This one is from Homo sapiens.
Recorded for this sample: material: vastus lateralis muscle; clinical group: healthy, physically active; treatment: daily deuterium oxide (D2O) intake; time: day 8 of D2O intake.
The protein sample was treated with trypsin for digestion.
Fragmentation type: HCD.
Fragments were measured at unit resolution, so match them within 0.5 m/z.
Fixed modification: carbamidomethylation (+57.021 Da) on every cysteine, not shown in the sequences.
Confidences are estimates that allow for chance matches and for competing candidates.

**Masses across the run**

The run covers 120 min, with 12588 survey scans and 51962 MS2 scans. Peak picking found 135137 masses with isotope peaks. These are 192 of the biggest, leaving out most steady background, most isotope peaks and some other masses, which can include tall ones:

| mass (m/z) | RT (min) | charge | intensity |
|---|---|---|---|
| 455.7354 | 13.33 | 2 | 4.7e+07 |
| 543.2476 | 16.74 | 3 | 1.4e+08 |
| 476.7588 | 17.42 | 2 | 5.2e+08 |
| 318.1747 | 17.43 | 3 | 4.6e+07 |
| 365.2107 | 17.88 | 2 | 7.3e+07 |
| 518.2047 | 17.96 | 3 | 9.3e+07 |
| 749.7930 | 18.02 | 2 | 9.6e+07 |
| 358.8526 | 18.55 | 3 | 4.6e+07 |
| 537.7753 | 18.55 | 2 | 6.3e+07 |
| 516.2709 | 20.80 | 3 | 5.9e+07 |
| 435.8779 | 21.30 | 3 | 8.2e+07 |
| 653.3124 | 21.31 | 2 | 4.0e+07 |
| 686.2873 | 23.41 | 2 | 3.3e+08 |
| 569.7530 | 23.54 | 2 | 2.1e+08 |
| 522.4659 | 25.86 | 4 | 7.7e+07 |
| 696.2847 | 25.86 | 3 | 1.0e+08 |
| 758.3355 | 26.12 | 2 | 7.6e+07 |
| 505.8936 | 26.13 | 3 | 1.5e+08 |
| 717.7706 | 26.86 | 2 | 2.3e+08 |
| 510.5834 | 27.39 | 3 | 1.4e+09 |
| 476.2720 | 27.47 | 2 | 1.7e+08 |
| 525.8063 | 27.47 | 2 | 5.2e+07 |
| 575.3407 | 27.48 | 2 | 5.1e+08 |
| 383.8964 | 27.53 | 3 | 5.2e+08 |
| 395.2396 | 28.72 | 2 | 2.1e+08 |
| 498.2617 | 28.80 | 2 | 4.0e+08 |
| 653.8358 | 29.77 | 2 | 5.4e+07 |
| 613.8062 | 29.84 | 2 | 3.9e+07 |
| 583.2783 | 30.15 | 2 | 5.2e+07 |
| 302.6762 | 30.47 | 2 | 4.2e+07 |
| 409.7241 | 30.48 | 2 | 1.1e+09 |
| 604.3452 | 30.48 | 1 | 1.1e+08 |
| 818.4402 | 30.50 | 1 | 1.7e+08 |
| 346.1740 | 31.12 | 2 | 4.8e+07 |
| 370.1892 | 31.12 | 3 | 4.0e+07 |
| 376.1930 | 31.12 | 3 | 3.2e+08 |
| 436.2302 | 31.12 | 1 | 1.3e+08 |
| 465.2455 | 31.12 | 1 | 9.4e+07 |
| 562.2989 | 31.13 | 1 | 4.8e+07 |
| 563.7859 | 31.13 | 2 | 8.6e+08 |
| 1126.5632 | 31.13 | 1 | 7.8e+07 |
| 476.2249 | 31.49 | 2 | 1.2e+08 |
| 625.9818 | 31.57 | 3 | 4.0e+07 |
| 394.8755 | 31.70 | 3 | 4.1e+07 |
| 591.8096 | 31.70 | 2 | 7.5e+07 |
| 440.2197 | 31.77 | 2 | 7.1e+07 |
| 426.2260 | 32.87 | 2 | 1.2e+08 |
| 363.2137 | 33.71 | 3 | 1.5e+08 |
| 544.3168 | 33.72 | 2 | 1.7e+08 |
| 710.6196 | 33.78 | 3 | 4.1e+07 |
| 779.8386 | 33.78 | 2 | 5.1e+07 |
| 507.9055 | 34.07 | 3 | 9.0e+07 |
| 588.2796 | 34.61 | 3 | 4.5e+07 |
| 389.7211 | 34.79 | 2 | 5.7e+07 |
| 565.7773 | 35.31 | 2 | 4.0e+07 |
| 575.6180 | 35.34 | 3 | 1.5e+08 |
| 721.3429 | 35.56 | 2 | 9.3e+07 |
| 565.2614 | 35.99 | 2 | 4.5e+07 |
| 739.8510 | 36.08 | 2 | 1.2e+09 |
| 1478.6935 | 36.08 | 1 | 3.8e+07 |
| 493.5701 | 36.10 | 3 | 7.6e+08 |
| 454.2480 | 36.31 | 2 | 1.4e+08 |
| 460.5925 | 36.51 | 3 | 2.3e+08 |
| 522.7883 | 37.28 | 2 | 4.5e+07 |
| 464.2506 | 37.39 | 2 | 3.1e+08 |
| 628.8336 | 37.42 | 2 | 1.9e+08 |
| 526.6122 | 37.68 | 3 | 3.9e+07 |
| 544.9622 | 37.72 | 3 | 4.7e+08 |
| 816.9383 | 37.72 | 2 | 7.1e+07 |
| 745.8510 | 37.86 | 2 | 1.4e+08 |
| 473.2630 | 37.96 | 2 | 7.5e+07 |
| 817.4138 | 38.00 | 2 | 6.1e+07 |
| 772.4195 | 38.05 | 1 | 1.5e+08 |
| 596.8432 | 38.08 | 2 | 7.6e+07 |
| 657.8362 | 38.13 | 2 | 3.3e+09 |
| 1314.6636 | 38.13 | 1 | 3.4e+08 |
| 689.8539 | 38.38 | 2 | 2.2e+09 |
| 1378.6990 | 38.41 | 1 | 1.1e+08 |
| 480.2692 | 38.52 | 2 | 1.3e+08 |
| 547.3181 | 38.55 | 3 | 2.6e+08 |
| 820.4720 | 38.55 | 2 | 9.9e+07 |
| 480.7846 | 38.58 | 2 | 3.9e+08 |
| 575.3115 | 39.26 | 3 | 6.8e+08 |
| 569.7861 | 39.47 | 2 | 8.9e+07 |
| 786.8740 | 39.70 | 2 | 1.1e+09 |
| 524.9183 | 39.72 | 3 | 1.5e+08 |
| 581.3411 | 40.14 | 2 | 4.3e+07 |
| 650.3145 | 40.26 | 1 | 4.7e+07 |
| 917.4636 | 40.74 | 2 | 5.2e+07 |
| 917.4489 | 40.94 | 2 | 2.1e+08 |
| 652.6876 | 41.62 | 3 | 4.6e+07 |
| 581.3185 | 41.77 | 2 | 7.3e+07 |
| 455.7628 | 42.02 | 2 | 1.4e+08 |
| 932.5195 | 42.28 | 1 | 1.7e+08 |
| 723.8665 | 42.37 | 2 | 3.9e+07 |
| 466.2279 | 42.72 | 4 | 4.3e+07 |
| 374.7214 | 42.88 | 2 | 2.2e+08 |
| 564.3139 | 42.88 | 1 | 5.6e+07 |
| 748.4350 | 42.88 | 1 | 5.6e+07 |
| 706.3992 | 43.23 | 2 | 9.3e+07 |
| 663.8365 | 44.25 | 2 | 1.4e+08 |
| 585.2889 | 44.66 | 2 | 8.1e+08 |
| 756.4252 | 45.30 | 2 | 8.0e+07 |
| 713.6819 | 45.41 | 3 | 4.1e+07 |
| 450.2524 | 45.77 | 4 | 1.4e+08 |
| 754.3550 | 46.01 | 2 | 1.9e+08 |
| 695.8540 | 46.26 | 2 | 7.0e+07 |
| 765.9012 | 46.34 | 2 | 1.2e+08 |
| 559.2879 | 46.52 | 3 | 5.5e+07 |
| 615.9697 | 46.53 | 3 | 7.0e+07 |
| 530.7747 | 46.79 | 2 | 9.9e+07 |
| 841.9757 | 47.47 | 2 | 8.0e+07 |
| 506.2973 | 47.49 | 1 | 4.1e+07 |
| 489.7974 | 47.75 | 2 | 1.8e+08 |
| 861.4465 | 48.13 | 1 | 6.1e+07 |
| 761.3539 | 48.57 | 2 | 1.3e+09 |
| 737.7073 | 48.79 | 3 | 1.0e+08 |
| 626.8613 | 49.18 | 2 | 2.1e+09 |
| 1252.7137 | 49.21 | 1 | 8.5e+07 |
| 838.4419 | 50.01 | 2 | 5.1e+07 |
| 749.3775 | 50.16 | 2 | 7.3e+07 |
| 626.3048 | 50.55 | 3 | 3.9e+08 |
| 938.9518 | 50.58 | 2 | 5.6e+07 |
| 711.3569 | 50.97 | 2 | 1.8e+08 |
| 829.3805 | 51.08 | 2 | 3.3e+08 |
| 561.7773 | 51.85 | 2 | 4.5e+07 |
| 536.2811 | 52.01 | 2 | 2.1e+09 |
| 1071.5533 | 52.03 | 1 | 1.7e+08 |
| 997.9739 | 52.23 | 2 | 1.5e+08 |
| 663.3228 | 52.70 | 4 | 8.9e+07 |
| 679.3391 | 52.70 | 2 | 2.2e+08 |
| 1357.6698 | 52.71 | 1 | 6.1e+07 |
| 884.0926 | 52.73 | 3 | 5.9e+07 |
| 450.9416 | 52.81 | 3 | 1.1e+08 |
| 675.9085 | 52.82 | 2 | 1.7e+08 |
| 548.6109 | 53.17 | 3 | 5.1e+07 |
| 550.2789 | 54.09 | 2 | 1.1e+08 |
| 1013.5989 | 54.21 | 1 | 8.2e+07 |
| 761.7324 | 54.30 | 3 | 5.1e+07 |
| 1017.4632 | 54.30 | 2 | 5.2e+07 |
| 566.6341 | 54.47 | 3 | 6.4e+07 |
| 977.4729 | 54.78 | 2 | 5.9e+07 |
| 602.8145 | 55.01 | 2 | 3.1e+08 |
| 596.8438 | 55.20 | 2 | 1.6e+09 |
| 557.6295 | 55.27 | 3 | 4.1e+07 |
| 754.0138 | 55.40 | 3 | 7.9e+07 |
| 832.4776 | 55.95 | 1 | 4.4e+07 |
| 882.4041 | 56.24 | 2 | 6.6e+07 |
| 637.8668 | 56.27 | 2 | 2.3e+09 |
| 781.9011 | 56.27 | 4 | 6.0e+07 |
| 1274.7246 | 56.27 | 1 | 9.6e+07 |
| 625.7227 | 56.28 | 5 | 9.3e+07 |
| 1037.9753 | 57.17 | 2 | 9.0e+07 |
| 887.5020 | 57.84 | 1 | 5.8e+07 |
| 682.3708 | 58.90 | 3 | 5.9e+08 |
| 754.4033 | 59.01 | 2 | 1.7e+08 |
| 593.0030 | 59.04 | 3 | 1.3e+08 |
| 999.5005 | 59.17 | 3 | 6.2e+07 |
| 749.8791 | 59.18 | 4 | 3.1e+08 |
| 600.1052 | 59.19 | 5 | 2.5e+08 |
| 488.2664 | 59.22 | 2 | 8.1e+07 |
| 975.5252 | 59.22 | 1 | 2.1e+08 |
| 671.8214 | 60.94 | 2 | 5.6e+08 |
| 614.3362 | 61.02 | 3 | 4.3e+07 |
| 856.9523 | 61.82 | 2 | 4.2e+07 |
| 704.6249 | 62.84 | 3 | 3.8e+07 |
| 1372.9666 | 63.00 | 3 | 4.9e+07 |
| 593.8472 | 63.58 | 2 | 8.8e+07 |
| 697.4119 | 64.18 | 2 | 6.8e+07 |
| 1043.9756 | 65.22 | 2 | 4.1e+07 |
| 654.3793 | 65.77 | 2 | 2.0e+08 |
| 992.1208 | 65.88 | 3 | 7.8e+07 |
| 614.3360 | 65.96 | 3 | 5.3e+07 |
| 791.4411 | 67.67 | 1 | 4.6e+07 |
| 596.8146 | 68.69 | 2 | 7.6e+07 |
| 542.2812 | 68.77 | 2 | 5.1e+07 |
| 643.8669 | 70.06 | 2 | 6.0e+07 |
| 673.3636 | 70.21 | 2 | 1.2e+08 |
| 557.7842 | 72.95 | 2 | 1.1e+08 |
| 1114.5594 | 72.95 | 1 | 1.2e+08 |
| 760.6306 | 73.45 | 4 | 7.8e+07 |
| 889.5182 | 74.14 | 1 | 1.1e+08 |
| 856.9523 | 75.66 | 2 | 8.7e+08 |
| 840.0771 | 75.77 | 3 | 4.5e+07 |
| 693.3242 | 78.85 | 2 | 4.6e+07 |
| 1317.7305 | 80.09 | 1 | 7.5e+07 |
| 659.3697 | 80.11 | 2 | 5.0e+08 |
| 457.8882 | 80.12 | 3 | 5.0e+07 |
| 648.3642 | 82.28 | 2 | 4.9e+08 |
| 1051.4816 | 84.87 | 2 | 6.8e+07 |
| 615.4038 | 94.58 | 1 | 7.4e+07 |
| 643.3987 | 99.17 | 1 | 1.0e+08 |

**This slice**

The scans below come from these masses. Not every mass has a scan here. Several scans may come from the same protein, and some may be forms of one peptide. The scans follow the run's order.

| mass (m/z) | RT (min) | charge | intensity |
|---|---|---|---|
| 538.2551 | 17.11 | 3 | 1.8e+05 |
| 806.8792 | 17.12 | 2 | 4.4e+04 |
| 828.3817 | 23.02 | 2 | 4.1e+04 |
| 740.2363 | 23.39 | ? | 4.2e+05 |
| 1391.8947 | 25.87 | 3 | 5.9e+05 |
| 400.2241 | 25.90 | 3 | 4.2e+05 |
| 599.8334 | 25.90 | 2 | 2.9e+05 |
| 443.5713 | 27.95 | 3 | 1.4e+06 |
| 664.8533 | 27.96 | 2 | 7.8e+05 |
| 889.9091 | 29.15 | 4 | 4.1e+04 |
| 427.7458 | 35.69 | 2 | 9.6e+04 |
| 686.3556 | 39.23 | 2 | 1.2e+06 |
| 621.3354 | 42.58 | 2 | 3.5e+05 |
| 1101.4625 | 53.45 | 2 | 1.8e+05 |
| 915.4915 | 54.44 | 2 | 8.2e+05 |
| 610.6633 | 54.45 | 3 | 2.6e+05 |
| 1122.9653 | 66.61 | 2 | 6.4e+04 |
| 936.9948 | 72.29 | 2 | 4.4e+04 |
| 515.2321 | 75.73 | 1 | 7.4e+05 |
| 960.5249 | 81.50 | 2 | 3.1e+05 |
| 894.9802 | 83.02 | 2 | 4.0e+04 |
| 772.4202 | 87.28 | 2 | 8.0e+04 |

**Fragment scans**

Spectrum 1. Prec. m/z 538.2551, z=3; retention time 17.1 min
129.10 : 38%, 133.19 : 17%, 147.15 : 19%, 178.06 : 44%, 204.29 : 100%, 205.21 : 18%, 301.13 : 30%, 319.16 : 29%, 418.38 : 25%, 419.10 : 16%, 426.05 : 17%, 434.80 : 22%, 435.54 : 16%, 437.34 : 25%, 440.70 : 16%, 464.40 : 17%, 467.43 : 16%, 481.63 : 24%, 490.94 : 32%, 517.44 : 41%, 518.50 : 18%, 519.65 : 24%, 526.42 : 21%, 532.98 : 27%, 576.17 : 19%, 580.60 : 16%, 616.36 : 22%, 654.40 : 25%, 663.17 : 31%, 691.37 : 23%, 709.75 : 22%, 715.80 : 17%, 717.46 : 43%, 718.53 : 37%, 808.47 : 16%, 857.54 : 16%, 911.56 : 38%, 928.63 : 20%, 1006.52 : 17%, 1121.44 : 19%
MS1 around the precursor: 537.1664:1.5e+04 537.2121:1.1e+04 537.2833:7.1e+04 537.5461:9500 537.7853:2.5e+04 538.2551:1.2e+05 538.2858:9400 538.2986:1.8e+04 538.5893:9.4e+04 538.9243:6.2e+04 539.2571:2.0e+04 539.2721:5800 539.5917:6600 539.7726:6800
Fragment assignments: y1 +K 147.15, y2 +G 204.29, y3 +D 319.16, y4 +V 418.38, y5 +V 517.44, y6 +V 616.36, y7 +T 717.46, y9 +GH 911.56, y14²⁺ 663.17, y1-H2O 129.10, a1 133.19, y5+i 518.50
Proposed sequence: CQGGNNAGHTVVVDGK
Conf.: 0.99
Not ruled out: n/a
Protein: Adenylosuccinate synthetase isozyme 1 (ADSS1, Q8N142)

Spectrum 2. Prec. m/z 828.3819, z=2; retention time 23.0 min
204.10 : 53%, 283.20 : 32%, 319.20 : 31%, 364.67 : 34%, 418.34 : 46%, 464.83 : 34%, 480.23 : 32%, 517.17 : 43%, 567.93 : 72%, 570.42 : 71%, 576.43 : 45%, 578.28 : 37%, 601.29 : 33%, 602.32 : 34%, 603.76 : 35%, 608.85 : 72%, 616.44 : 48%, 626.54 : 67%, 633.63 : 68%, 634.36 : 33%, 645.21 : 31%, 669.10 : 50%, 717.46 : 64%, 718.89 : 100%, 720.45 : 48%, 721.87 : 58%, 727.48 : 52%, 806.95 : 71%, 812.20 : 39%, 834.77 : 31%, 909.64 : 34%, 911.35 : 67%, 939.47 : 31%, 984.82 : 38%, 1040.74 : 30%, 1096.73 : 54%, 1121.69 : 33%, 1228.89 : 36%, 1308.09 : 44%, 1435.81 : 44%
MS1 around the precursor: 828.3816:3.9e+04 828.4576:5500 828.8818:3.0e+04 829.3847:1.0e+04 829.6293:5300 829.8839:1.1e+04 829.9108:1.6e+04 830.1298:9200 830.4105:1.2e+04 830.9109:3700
Against scan 1, this peptide measures about 43.01 Da heavier. Recurring here: that scan's y3, y4, y5, y6, y7 and y9.
Fragment assignments: y3 +DGK 319.20, y4 +V 418.34, y5 +V 517.17, y6 +V 616.44, y7 +T 717.46, y9 +GH 911.35, y11 +NA 1096.73, y13²⁺ +GN 634.36, b9 939.47, b11²⁺ +TV 570.42, b1 or y2 204.10
Proposed sequence: [+43.0058]-CQGGNNAGHTVVVDGK
Conf.: 0.70
Not ruled out: n/a
Protein: Adenylosuccinate synthetase isozyme 1 (ADSS1, Q8N142), if the peptide is right

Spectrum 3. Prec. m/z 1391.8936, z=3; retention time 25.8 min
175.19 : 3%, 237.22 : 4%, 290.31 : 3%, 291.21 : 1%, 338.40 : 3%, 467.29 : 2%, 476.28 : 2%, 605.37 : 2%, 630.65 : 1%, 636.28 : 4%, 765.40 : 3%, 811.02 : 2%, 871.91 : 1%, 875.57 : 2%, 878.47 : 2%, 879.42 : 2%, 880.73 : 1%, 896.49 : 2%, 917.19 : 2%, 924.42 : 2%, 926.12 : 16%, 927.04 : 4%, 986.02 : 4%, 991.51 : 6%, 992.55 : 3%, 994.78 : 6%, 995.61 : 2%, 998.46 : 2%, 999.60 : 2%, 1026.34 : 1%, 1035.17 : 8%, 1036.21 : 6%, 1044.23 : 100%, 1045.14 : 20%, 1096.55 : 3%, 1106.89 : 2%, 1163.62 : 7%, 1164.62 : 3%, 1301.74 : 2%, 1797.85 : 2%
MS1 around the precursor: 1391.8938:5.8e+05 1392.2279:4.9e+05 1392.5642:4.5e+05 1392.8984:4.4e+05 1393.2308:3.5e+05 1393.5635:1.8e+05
Fragment assignments: y8 924.42, b20-H2O²⁺ 1035.17, b20²⁺ or y19²⁺ 1044.23
Proposed sequence: NSHVGSDGSEGFHSEEDTDVDYEDDPLGDSGYASQPCAK
Conf.: 0.60
Not ruled out: n/a
Protein: Forkhead box protein N2 (FOXN2, P32314), if the peptide is right

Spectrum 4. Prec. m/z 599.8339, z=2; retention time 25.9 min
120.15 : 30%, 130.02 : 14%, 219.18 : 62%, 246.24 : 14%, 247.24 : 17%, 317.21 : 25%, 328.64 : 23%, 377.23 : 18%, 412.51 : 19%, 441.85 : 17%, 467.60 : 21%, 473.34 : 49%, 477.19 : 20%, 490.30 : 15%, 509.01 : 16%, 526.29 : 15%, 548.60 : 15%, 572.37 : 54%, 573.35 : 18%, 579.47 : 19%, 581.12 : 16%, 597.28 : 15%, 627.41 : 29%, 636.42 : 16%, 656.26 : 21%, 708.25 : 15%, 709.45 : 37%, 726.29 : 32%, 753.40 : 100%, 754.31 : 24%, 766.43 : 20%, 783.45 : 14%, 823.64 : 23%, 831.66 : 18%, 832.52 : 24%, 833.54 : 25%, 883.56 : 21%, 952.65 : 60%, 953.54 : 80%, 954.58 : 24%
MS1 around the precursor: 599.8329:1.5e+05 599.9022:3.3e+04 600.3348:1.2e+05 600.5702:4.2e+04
Fragment assignments: y2 +VK 246.24, y3 +A 317.21, y5 +GV 473.34, y6 +V 572.37, y7 +H 709.45, y8 +N 823.64, y8²⁺ 412.51, y9 +E 952.65, y10²⁺ +V 526.29, b2 +FV 247.24, b4 +EN 490.30, b5 +H 627.41, b6 +V 726.29, b7 +G 783.45, b8²⁺ +V 441.85, b9 +A 953.54, y1-NH3 130.02, b7-NH3 766.43, a2 219.18, y6+i 573.35, b9+i 954.58
Proposed sequence: FVENHVGVAVK
Conf.: 0.99
Not ruled out: n/a
Protein: Adenylosuccinate synthetase isozyme 1 (ADSS1, Q8N142)

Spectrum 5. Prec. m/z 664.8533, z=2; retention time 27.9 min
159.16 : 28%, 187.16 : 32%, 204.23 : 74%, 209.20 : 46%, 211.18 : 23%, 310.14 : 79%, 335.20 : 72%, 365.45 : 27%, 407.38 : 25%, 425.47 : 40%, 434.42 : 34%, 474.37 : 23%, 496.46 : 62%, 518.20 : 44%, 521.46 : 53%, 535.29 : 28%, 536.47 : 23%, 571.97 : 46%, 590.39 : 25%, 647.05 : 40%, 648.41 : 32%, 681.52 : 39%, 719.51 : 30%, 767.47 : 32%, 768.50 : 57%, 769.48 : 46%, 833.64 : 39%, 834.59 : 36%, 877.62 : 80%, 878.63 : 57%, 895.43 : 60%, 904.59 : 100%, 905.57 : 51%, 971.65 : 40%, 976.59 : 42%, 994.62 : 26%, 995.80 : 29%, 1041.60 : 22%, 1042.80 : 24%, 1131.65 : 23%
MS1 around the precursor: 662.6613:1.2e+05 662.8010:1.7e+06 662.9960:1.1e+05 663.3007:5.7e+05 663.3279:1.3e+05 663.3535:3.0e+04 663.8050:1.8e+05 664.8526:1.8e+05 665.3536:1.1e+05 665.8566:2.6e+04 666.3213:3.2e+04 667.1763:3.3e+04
Fragment assignments: y2 +GK 204.23, y3 +M 335.20, y4 +V 434.42, y5 +T 535.29, y6 +L 648.41, y7 +A 719.51, y8 +N 833.64, y9 +A 904.59, y10 +H 1041.60, y10²⁺ 521.46, y11²⁺ +T 571.97, b2 +SV 187.16, b4 +TH 425.47, b5 +A 496.46, b7 +NA 681.52, b9 +LT 895.43, b10 +V 994.62, b4-H2O 407.38, b9-H2O 877.62, a2 159.16, b9-H2O+i 878.63, y9+i 905.57
Proposed sequence: SVTHANALTVMGK
Conf.: 0.99
Not ruled out: n/a
Protein: Band 3 anion transport protein (SLC4A1, P02730)

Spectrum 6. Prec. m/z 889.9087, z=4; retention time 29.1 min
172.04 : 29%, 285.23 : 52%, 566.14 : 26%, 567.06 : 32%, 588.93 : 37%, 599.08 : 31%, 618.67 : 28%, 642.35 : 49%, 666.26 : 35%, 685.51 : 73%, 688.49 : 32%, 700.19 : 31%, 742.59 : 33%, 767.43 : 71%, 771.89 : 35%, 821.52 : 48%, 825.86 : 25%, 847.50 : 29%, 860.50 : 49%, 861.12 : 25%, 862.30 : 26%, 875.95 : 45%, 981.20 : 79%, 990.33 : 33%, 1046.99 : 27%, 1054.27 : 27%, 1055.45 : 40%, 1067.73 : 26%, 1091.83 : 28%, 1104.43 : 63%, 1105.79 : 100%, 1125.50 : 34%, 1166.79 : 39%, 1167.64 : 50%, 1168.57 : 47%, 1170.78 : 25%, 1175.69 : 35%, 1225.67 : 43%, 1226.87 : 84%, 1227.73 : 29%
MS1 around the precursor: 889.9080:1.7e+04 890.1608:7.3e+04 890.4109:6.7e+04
Fragment assignments: y7 821.52, y11 1175.69, y15²⁺ 767.43, y17²⁺ +GE 860.50, y22²⁺ 1166.79, y31³⁺ 1091.83, b1 +[+43.0058]-Q 172.04, b2 +I 285.23, b9 1067.73, b11 +TG 1225.67, y20²⁺ or b19-H2O²⁺ 1054.27
Proposed sequence: [+43.0058]-QIAERPAEETGPQEEEGETAGEAPVSHHAATER
Conf.: 0.40
Not ruled out: n/a
Protein: Spectrin beta chain, erythrocytic (SPTB, P11277), if the peptide is right

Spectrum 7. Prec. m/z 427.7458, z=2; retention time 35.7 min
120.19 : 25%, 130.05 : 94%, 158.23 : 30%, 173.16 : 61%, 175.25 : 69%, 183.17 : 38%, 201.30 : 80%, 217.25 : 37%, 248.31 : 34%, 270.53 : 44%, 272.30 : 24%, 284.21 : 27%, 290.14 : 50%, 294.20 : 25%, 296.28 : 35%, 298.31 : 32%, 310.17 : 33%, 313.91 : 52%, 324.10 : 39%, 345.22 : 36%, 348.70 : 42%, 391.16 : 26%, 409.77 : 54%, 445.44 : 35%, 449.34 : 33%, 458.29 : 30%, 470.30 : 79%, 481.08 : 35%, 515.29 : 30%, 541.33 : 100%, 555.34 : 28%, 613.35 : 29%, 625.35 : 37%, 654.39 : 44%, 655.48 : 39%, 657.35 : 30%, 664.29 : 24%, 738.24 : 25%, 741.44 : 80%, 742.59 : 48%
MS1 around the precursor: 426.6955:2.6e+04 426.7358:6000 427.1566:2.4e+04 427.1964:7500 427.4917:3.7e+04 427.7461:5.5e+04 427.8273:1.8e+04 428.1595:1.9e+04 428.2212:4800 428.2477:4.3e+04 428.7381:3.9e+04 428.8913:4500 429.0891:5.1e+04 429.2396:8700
Fragment assignments: y1 +R 175.25, y4 +TKH 541.33, y5 +L 654.39, b5²⁺ 272.30, y2-H2O 294.20, b2-H2O 183.17, a2 173.16, a5 515.29
Proposed sequence: AELTKHR
Conf.: 0.45
Not ruled out: EALTHRK (0.10)

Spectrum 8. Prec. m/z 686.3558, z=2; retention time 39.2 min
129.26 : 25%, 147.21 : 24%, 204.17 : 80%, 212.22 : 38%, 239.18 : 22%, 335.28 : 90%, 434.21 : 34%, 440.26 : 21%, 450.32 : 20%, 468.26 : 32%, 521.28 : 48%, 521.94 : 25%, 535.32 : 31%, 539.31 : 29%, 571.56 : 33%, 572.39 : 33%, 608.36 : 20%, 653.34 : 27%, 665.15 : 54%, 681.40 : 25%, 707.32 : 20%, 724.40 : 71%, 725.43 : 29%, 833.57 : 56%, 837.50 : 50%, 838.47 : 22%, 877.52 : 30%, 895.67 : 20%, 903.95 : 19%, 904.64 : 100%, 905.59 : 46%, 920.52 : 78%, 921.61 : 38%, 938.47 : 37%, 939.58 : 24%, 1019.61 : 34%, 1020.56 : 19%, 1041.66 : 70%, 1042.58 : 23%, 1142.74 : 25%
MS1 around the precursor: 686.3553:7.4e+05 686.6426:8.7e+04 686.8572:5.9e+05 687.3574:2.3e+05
Relative to scan 5, this peptide measures about 43.01 Da heavier. Shared peaks include scan 5's y2, y3, y4, y5, y8, y9 and y10. Shifted by that mass: that scan's b4 to 468.26, b5 to 539.31, b7 to 724.40, b9 to 938.47.
Fragment assignments: y1 +K 147.21, y2 +G 204.17, y3 +M 335.28, y4 +V 434.21, y5 +T 535.32, y8 +NAL 833.57, y9 +A 904.64, y10 +H 1041.66, y11 +T 1142.74, b4 468.26, b5 +A 539.31, b6 +N 653.34, b7 +A 724.40, b8 +L 837.50, b9 +T 938.47, b2-H2O 212.22, b4-H2O 450.32, b7-NH3 707.32, b9-H2O 920.52, b10-H2O 1019.61, a4 440.26, b5-H2O or y10²⁺ 521.28, b7+i 725.43, b8+i 838.47, y9+i 905.59, b9-H2O+i 921.61, b9+i 939.58, y10+i 1042.58
Proposed sequence: [+43.0058]-SVTHANALTVMGK
Conf.: 0.80
Not ruled out: n/a
Protein: Band 3 anion transport protein (SLC4A1, P02730), if the peptide is right

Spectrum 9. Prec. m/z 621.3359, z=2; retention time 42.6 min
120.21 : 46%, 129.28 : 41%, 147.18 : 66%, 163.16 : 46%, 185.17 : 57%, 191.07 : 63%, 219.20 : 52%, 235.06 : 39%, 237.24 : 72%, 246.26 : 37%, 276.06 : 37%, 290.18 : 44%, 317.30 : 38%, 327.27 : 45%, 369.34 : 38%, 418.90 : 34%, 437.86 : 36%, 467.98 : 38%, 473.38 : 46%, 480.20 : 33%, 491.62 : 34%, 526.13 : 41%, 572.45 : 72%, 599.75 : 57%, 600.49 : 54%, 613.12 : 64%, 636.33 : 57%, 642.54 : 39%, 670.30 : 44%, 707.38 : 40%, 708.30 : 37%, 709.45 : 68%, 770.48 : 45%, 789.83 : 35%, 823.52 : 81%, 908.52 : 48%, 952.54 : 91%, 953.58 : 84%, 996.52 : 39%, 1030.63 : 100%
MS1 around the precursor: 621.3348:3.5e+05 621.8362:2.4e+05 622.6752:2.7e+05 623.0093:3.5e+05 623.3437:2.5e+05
Compared with scan 4, this peptide measures about 43.00 Da heavier. Shared peaks include scan 4's y2, y3, y5, y6, y7, y8 and y9. Moved by the same mass: that scan's b2 to 290.18, b5 to 670.30, b9 to 996.52.
Fragment assignments: y1 +K 147.18, y2 +V 246.26, y3 +A 317.30, y5 +GV 473.38, y5²⁺ 237.24, y6 +V 572.45, y7 +H 709.45, y8 +N 823.52, y9 +E 952.54, b1 +[+43.0058]-F 191.07, b2 +V 290.18, b5 +ENH 670.30, b9 996.52, a1 163.16, F immonium 120.21
Proposed sequence: [+43.0058]-FVENHVGVAVK
Conf.: 0.90
Not ruled out: n/a
Protein: Adenylosuccinate synthetase isozyme 1 (ADSS1, Q8N142)

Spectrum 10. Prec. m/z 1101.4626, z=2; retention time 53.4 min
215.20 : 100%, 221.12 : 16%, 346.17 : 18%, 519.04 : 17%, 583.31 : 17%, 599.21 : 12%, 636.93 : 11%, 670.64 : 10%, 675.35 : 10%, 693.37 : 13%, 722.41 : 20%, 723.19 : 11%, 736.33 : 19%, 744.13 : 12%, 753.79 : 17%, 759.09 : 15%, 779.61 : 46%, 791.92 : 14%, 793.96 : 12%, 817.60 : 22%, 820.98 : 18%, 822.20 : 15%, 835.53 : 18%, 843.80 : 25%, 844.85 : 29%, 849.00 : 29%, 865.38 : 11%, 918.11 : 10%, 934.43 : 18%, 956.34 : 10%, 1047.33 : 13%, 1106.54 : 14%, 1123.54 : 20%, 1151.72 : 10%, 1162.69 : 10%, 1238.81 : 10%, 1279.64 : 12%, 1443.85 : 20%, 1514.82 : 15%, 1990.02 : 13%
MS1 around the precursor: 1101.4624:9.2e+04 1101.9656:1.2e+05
Fragment assignments: y2 +PV 215.20, y3 +M 346.17, b6 693.37, b11 1279.64, b13²⁺ +YD 779.61, b14²⁺ +E 843.80, b6-H2O 675.35
Proposed sequence: ATFDEEEGRDEYDEVAMPV
Conf.: 0.90
Not ruled out: n/a
Protein: Band 3 anion transport protein (SLC4A1, P02730)

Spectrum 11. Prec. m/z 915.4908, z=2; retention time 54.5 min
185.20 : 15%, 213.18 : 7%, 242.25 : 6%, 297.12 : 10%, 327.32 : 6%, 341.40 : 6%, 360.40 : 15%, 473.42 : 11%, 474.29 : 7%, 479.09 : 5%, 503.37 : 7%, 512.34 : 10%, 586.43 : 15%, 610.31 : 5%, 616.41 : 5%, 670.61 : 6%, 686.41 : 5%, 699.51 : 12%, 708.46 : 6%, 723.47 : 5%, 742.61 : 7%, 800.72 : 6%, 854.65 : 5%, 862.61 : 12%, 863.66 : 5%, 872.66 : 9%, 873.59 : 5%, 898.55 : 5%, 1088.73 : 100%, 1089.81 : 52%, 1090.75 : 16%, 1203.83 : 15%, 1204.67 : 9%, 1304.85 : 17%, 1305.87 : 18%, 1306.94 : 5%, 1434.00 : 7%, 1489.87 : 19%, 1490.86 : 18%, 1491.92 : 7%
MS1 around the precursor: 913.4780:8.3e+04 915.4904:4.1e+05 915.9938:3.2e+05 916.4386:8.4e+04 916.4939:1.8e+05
Fragment assignments: y3 +GQR 360.40, y4 +L 473.42, y5 +L 586.43, y6 +L 699.51, y7 +Y 862.61, y9 +PE 1088.73, y10 +D 1203.83, y11 +T 1304.85, y13 +GQ 1489.87, b2 +VI 213.18, b3 +Q 341.40, b7 742.61, y14-H2O²⁺ 800.72, b6-NH3 610.31, a2 185.20, y7+i 863.66, y9+i 1089.81, y10+i 1204.67, y13+i 1490.86
Proposed sequence: VIQGQTDPEYLLLGQR
Conf.: 0.99
Not ruled out: n/a
Protein: Spectrin beta chain, erythrocytic (SPTB, P11277)

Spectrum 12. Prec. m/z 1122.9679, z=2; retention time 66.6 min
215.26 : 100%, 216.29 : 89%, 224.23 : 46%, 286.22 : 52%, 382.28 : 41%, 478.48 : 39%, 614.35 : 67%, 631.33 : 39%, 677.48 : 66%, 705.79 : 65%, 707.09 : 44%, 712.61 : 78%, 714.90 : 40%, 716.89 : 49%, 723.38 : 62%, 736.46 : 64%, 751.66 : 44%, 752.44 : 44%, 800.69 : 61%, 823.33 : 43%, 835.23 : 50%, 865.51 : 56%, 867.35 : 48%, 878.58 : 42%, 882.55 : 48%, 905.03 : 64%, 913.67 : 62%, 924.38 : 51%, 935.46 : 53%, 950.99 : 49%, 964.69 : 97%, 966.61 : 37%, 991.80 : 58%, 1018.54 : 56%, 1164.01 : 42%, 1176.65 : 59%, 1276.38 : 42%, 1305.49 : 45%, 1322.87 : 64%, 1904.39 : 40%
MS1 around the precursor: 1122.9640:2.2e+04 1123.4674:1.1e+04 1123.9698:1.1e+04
Fragment assignments: y2 +PV 215.26, b4 478.48, b6 +EE 736.46, b7 +E 865.51
Proposed sequence: [+43.0058]-ATFDEEEGRDEYDEVAMPV
Conf.: 0.40
Not ruled out: n/a
Protein: Band 3 anion transport protein (SLC4A1, P02730), if the peptide is right

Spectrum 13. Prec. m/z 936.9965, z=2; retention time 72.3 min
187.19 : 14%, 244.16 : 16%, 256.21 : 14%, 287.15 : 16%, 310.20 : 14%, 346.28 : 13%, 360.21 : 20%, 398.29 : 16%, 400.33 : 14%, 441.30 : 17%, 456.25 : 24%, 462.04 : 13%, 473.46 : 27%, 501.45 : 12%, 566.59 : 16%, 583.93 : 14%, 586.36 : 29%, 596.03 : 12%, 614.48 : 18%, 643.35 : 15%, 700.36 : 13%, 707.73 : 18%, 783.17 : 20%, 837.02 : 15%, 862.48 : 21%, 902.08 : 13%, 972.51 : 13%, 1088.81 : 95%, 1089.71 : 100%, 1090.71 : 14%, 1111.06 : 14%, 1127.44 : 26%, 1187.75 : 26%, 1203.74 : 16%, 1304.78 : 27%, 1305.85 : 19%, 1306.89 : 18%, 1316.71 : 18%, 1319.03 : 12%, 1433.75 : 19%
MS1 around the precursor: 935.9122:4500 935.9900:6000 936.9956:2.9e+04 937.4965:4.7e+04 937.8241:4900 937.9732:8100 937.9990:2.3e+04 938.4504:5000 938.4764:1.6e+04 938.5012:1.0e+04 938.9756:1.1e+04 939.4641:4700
Relative to scan 11, the neutral mass is about 43.01 Da heavier. Recurring here: scan 11's y3, y4, y5, y7, y9, y10 and y11. Moved by the same mass: that scan's b2 to 256.21.
Fragment assignments: y3 +GQR 360.21, y4 +L 473.46, y5 +L 586.36, y7 +YL 862.48, y9 +PE 1088.81, y10 +D 1203.74, y11 +T 1304.78, b2 +[+43.0058]-VI 256.21, b4 +QG 441.30, y4-NH3 456.25, y11+i 1305.85
Proposed sequence: [+43.0058]-VIQGQTDPEYLLLGQR
Conf.: 0.85
Not ruled out: n/a
Protein: Spectrin beta chain, erythrocytic (SPTB, P11277)

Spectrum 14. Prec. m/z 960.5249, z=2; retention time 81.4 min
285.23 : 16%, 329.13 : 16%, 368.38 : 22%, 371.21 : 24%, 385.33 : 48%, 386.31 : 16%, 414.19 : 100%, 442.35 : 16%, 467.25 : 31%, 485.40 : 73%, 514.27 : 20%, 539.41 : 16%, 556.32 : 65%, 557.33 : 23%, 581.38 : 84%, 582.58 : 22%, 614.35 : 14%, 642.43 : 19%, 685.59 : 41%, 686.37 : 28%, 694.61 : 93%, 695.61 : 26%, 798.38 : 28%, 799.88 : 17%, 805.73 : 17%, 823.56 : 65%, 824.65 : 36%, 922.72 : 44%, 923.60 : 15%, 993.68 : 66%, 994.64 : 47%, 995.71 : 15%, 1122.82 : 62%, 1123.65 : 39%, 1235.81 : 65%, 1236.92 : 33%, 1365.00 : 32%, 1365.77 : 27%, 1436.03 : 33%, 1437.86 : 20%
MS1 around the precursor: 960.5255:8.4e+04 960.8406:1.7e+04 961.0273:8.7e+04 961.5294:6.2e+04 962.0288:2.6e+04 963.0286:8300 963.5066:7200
Fragment assignments: y3 +PIR 385.33, y5 +PV 581.38, y6 +L 694.61, y7 +E 823.56, y8 +V 922.72, y9 +A 993.68, y10 +E 1122.82, y11 +L 1235.81, y12 +E 1365.00, y13 +A 1436.03, b2 +[+43.0058]-LQ 285.23, b3 +E 414.19, b4 +A 485.40, b5 +A 556.32, b6 +E 685.59, b7 +L 798.38, y3-NH3 368.38, b4-H2O 467.25, b5-NH3 539.41, b5+i 557.33, y6+i 695.61, y7+i 824.65, y8+i 923.60, y9+i 994.64, y10+i 1123.65, y11+i 1236.92
Proposed sequence: [+43.0058]-LQEAAELEAVELPVPIR
Conf.: 0.90
Not ruled out: n/a
Protein: Band 3 anion transport protein (SLC4A1, P02730)

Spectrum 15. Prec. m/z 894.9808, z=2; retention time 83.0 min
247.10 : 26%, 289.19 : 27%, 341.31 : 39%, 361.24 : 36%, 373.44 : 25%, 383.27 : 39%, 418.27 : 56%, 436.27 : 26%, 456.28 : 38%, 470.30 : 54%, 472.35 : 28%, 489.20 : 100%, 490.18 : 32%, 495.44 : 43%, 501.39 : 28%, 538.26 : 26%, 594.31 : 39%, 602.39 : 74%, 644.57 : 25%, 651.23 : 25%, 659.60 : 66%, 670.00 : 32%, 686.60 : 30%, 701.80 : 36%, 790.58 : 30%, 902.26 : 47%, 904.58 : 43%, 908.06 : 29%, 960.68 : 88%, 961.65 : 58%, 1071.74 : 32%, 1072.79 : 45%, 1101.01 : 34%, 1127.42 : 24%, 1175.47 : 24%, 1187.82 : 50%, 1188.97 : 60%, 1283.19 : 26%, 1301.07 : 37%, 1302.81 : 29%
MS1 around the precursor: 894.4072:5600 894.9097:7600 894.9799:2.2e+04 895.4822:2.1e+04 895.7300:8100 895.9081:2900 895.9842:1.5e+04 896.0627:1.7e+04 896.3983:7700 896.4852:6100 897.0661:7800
Fragment assignments: y3 +TLK 361.24, y7 659.60, y8 +M 790.58, y10 +GL 960.68, y12 +VQ 1187.82, y12²⁺ 594.31, y13 +L 1301.07, y13²⁺ 651.23, y14²⁺ +A 686.60, b3 +[+43.0058]-STG 289.19, b4 +E 418.27, b5 +A 489.20, b6 or y6 602.39, b5+i 490.18, y10+i 961.65
Proposed sequence: [+43.0058]-STGEALVQGLMGAAVTLK
Conf.: 0.90
Not ruled out: n/a
Protein: Ubiquinone biosynthesis protein COQ9, mitochondrial (COQ9, O75208)

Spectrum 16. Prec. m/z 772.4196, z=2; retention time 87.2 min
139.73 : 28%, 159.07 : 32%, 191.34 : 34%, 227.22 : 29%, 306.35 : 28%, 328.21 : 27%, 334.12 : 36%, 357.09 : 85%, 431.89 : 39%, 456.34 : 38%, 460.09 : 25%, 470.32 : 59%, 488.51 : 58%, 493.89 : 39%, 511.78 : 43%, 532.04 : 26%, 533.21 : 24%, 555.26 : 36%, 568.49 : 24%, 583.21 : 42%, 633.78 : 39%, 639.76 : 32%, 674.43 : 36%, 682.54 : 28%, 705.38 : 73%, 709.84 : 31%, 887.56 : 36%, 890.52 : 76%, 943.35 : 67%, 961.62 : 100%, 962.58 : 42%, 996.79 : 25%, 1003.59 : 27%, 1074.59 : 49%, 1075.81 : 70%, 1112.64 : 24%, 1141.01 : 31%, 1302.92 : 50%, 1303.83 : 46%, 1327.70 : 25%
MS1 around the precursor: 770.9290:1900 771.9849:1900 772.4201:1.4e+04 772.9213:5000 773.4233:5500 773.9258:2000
Fragment assignments: y4 488.51, y6 +AD 674.43, y8 +TD 890.52, y9 +A 961.62, y10 +L 1074.59, y12 +DL 1302.92, b3 +[+43.0058]-VVD 357.09, b4 +L 470.32, b5 +L 583.21, y9+i 962.58, y12+i 1303.83
Proposed sequence: [+43.0058]-VVDLLATDADIISR
Conf.: 0.90
Not ruled out: n/a
Protein: Adenylosuccinate synthetase isozyme 1 (ADSS1, Q8N142)

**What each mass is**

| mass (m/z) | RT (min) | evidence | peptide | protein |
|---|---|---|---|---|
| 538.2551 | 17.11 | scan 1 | CQGGNNAGHTVVVDGK | ADSS1 |
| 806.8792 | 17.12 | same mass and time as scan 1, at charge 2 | CQGGNNAGHTVVVDGK | ADSS1 |
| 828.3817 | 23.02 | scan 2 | [+43.0058]-CQGGNNAGHTVVVDGK (uncertain) | ADSS1, if the peptide is right |
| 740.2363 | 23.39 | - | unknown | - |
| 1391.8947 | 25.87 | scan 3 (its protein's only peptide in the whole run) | NSHVGSDGSEGFHSEEDTDVDYEDDPLGDSGYASQPCAK (uncertain) | FOXN2, if the peptide is right (rests on one peptide) |
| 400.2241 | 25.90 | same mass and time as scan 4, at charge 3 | FVENHVGVAVK | ADSS1 |
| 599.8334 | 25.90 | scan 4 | FVENHVGVAVK | ADSS1 |
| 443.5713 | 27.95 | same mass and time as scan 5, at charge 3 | SVTHANALTVMGK | SLC4A1 |
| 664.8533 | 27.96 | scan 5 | SVTHANALTVMGK | SLC4A1 |
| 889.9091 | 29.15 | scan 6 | [+43.0058]-QIAERPAEETGPQEEEGETAGEAPVSHHAATER (only a guess) | SPTB, if the peptide is right |
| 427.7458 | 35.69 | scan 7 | AELTKHR (only a guess) | - |
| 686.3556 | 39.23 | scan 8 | [+43.0058]-SVTHANALTVMGK (uncertain) | SLC4A1, if the peptide is right |
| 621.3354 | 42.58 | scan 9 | [+43.0058]-FVENHVGVAVK | ADSS1 |
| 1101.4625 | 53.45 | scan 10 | ATFDEEEGRDEYDEVAMPV | SLC4A1 |
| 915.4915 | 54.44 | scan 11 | VIQGQTDPEYLLLGQR | SPTB |
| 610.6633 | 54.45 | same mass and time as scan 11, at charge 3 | VIQGQTDPEYLLLGQR | SPTB |
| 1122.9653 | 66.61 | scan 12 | [+43.0058]-ATFDEEEGRDEYDEVAMPV (only a guess) | SLC4A1, if the peptide is right |
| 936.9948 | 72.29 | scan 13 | [+43.0058]-VIQGQTDPEYLLLGQR | SPTB |
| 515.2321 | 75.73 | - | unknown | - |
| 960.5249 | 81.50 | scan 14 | [+43.0058]-LQEAAELEAVELPVPIR | SLC4A1 |
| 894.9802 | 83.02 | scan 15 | [+43.0058]-STGEALVQGLMGAAVTLK | COQ9 |
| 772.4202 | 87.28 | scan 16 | [+43.0058]-VVDLLATDADIISR | ADSS1 |

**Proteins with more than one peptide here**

- Scans 1, 4, 9 and 16: 3 peptides of Adenylosuccinate synthetase isozyme 1 (ADSS1, Q8N142). These scans cover residues 49-78 and 432-442 of its 457 residues. Scan 2 may belong here too.
- Scans 5, 10 and 14: 3 peptides of Band 3 anion transport protein (SLC4A1, P02730). These scans cover residues 247-263, 731-743 and 893-911 of its 911 residues. Scans 8 and 12 may belong here too.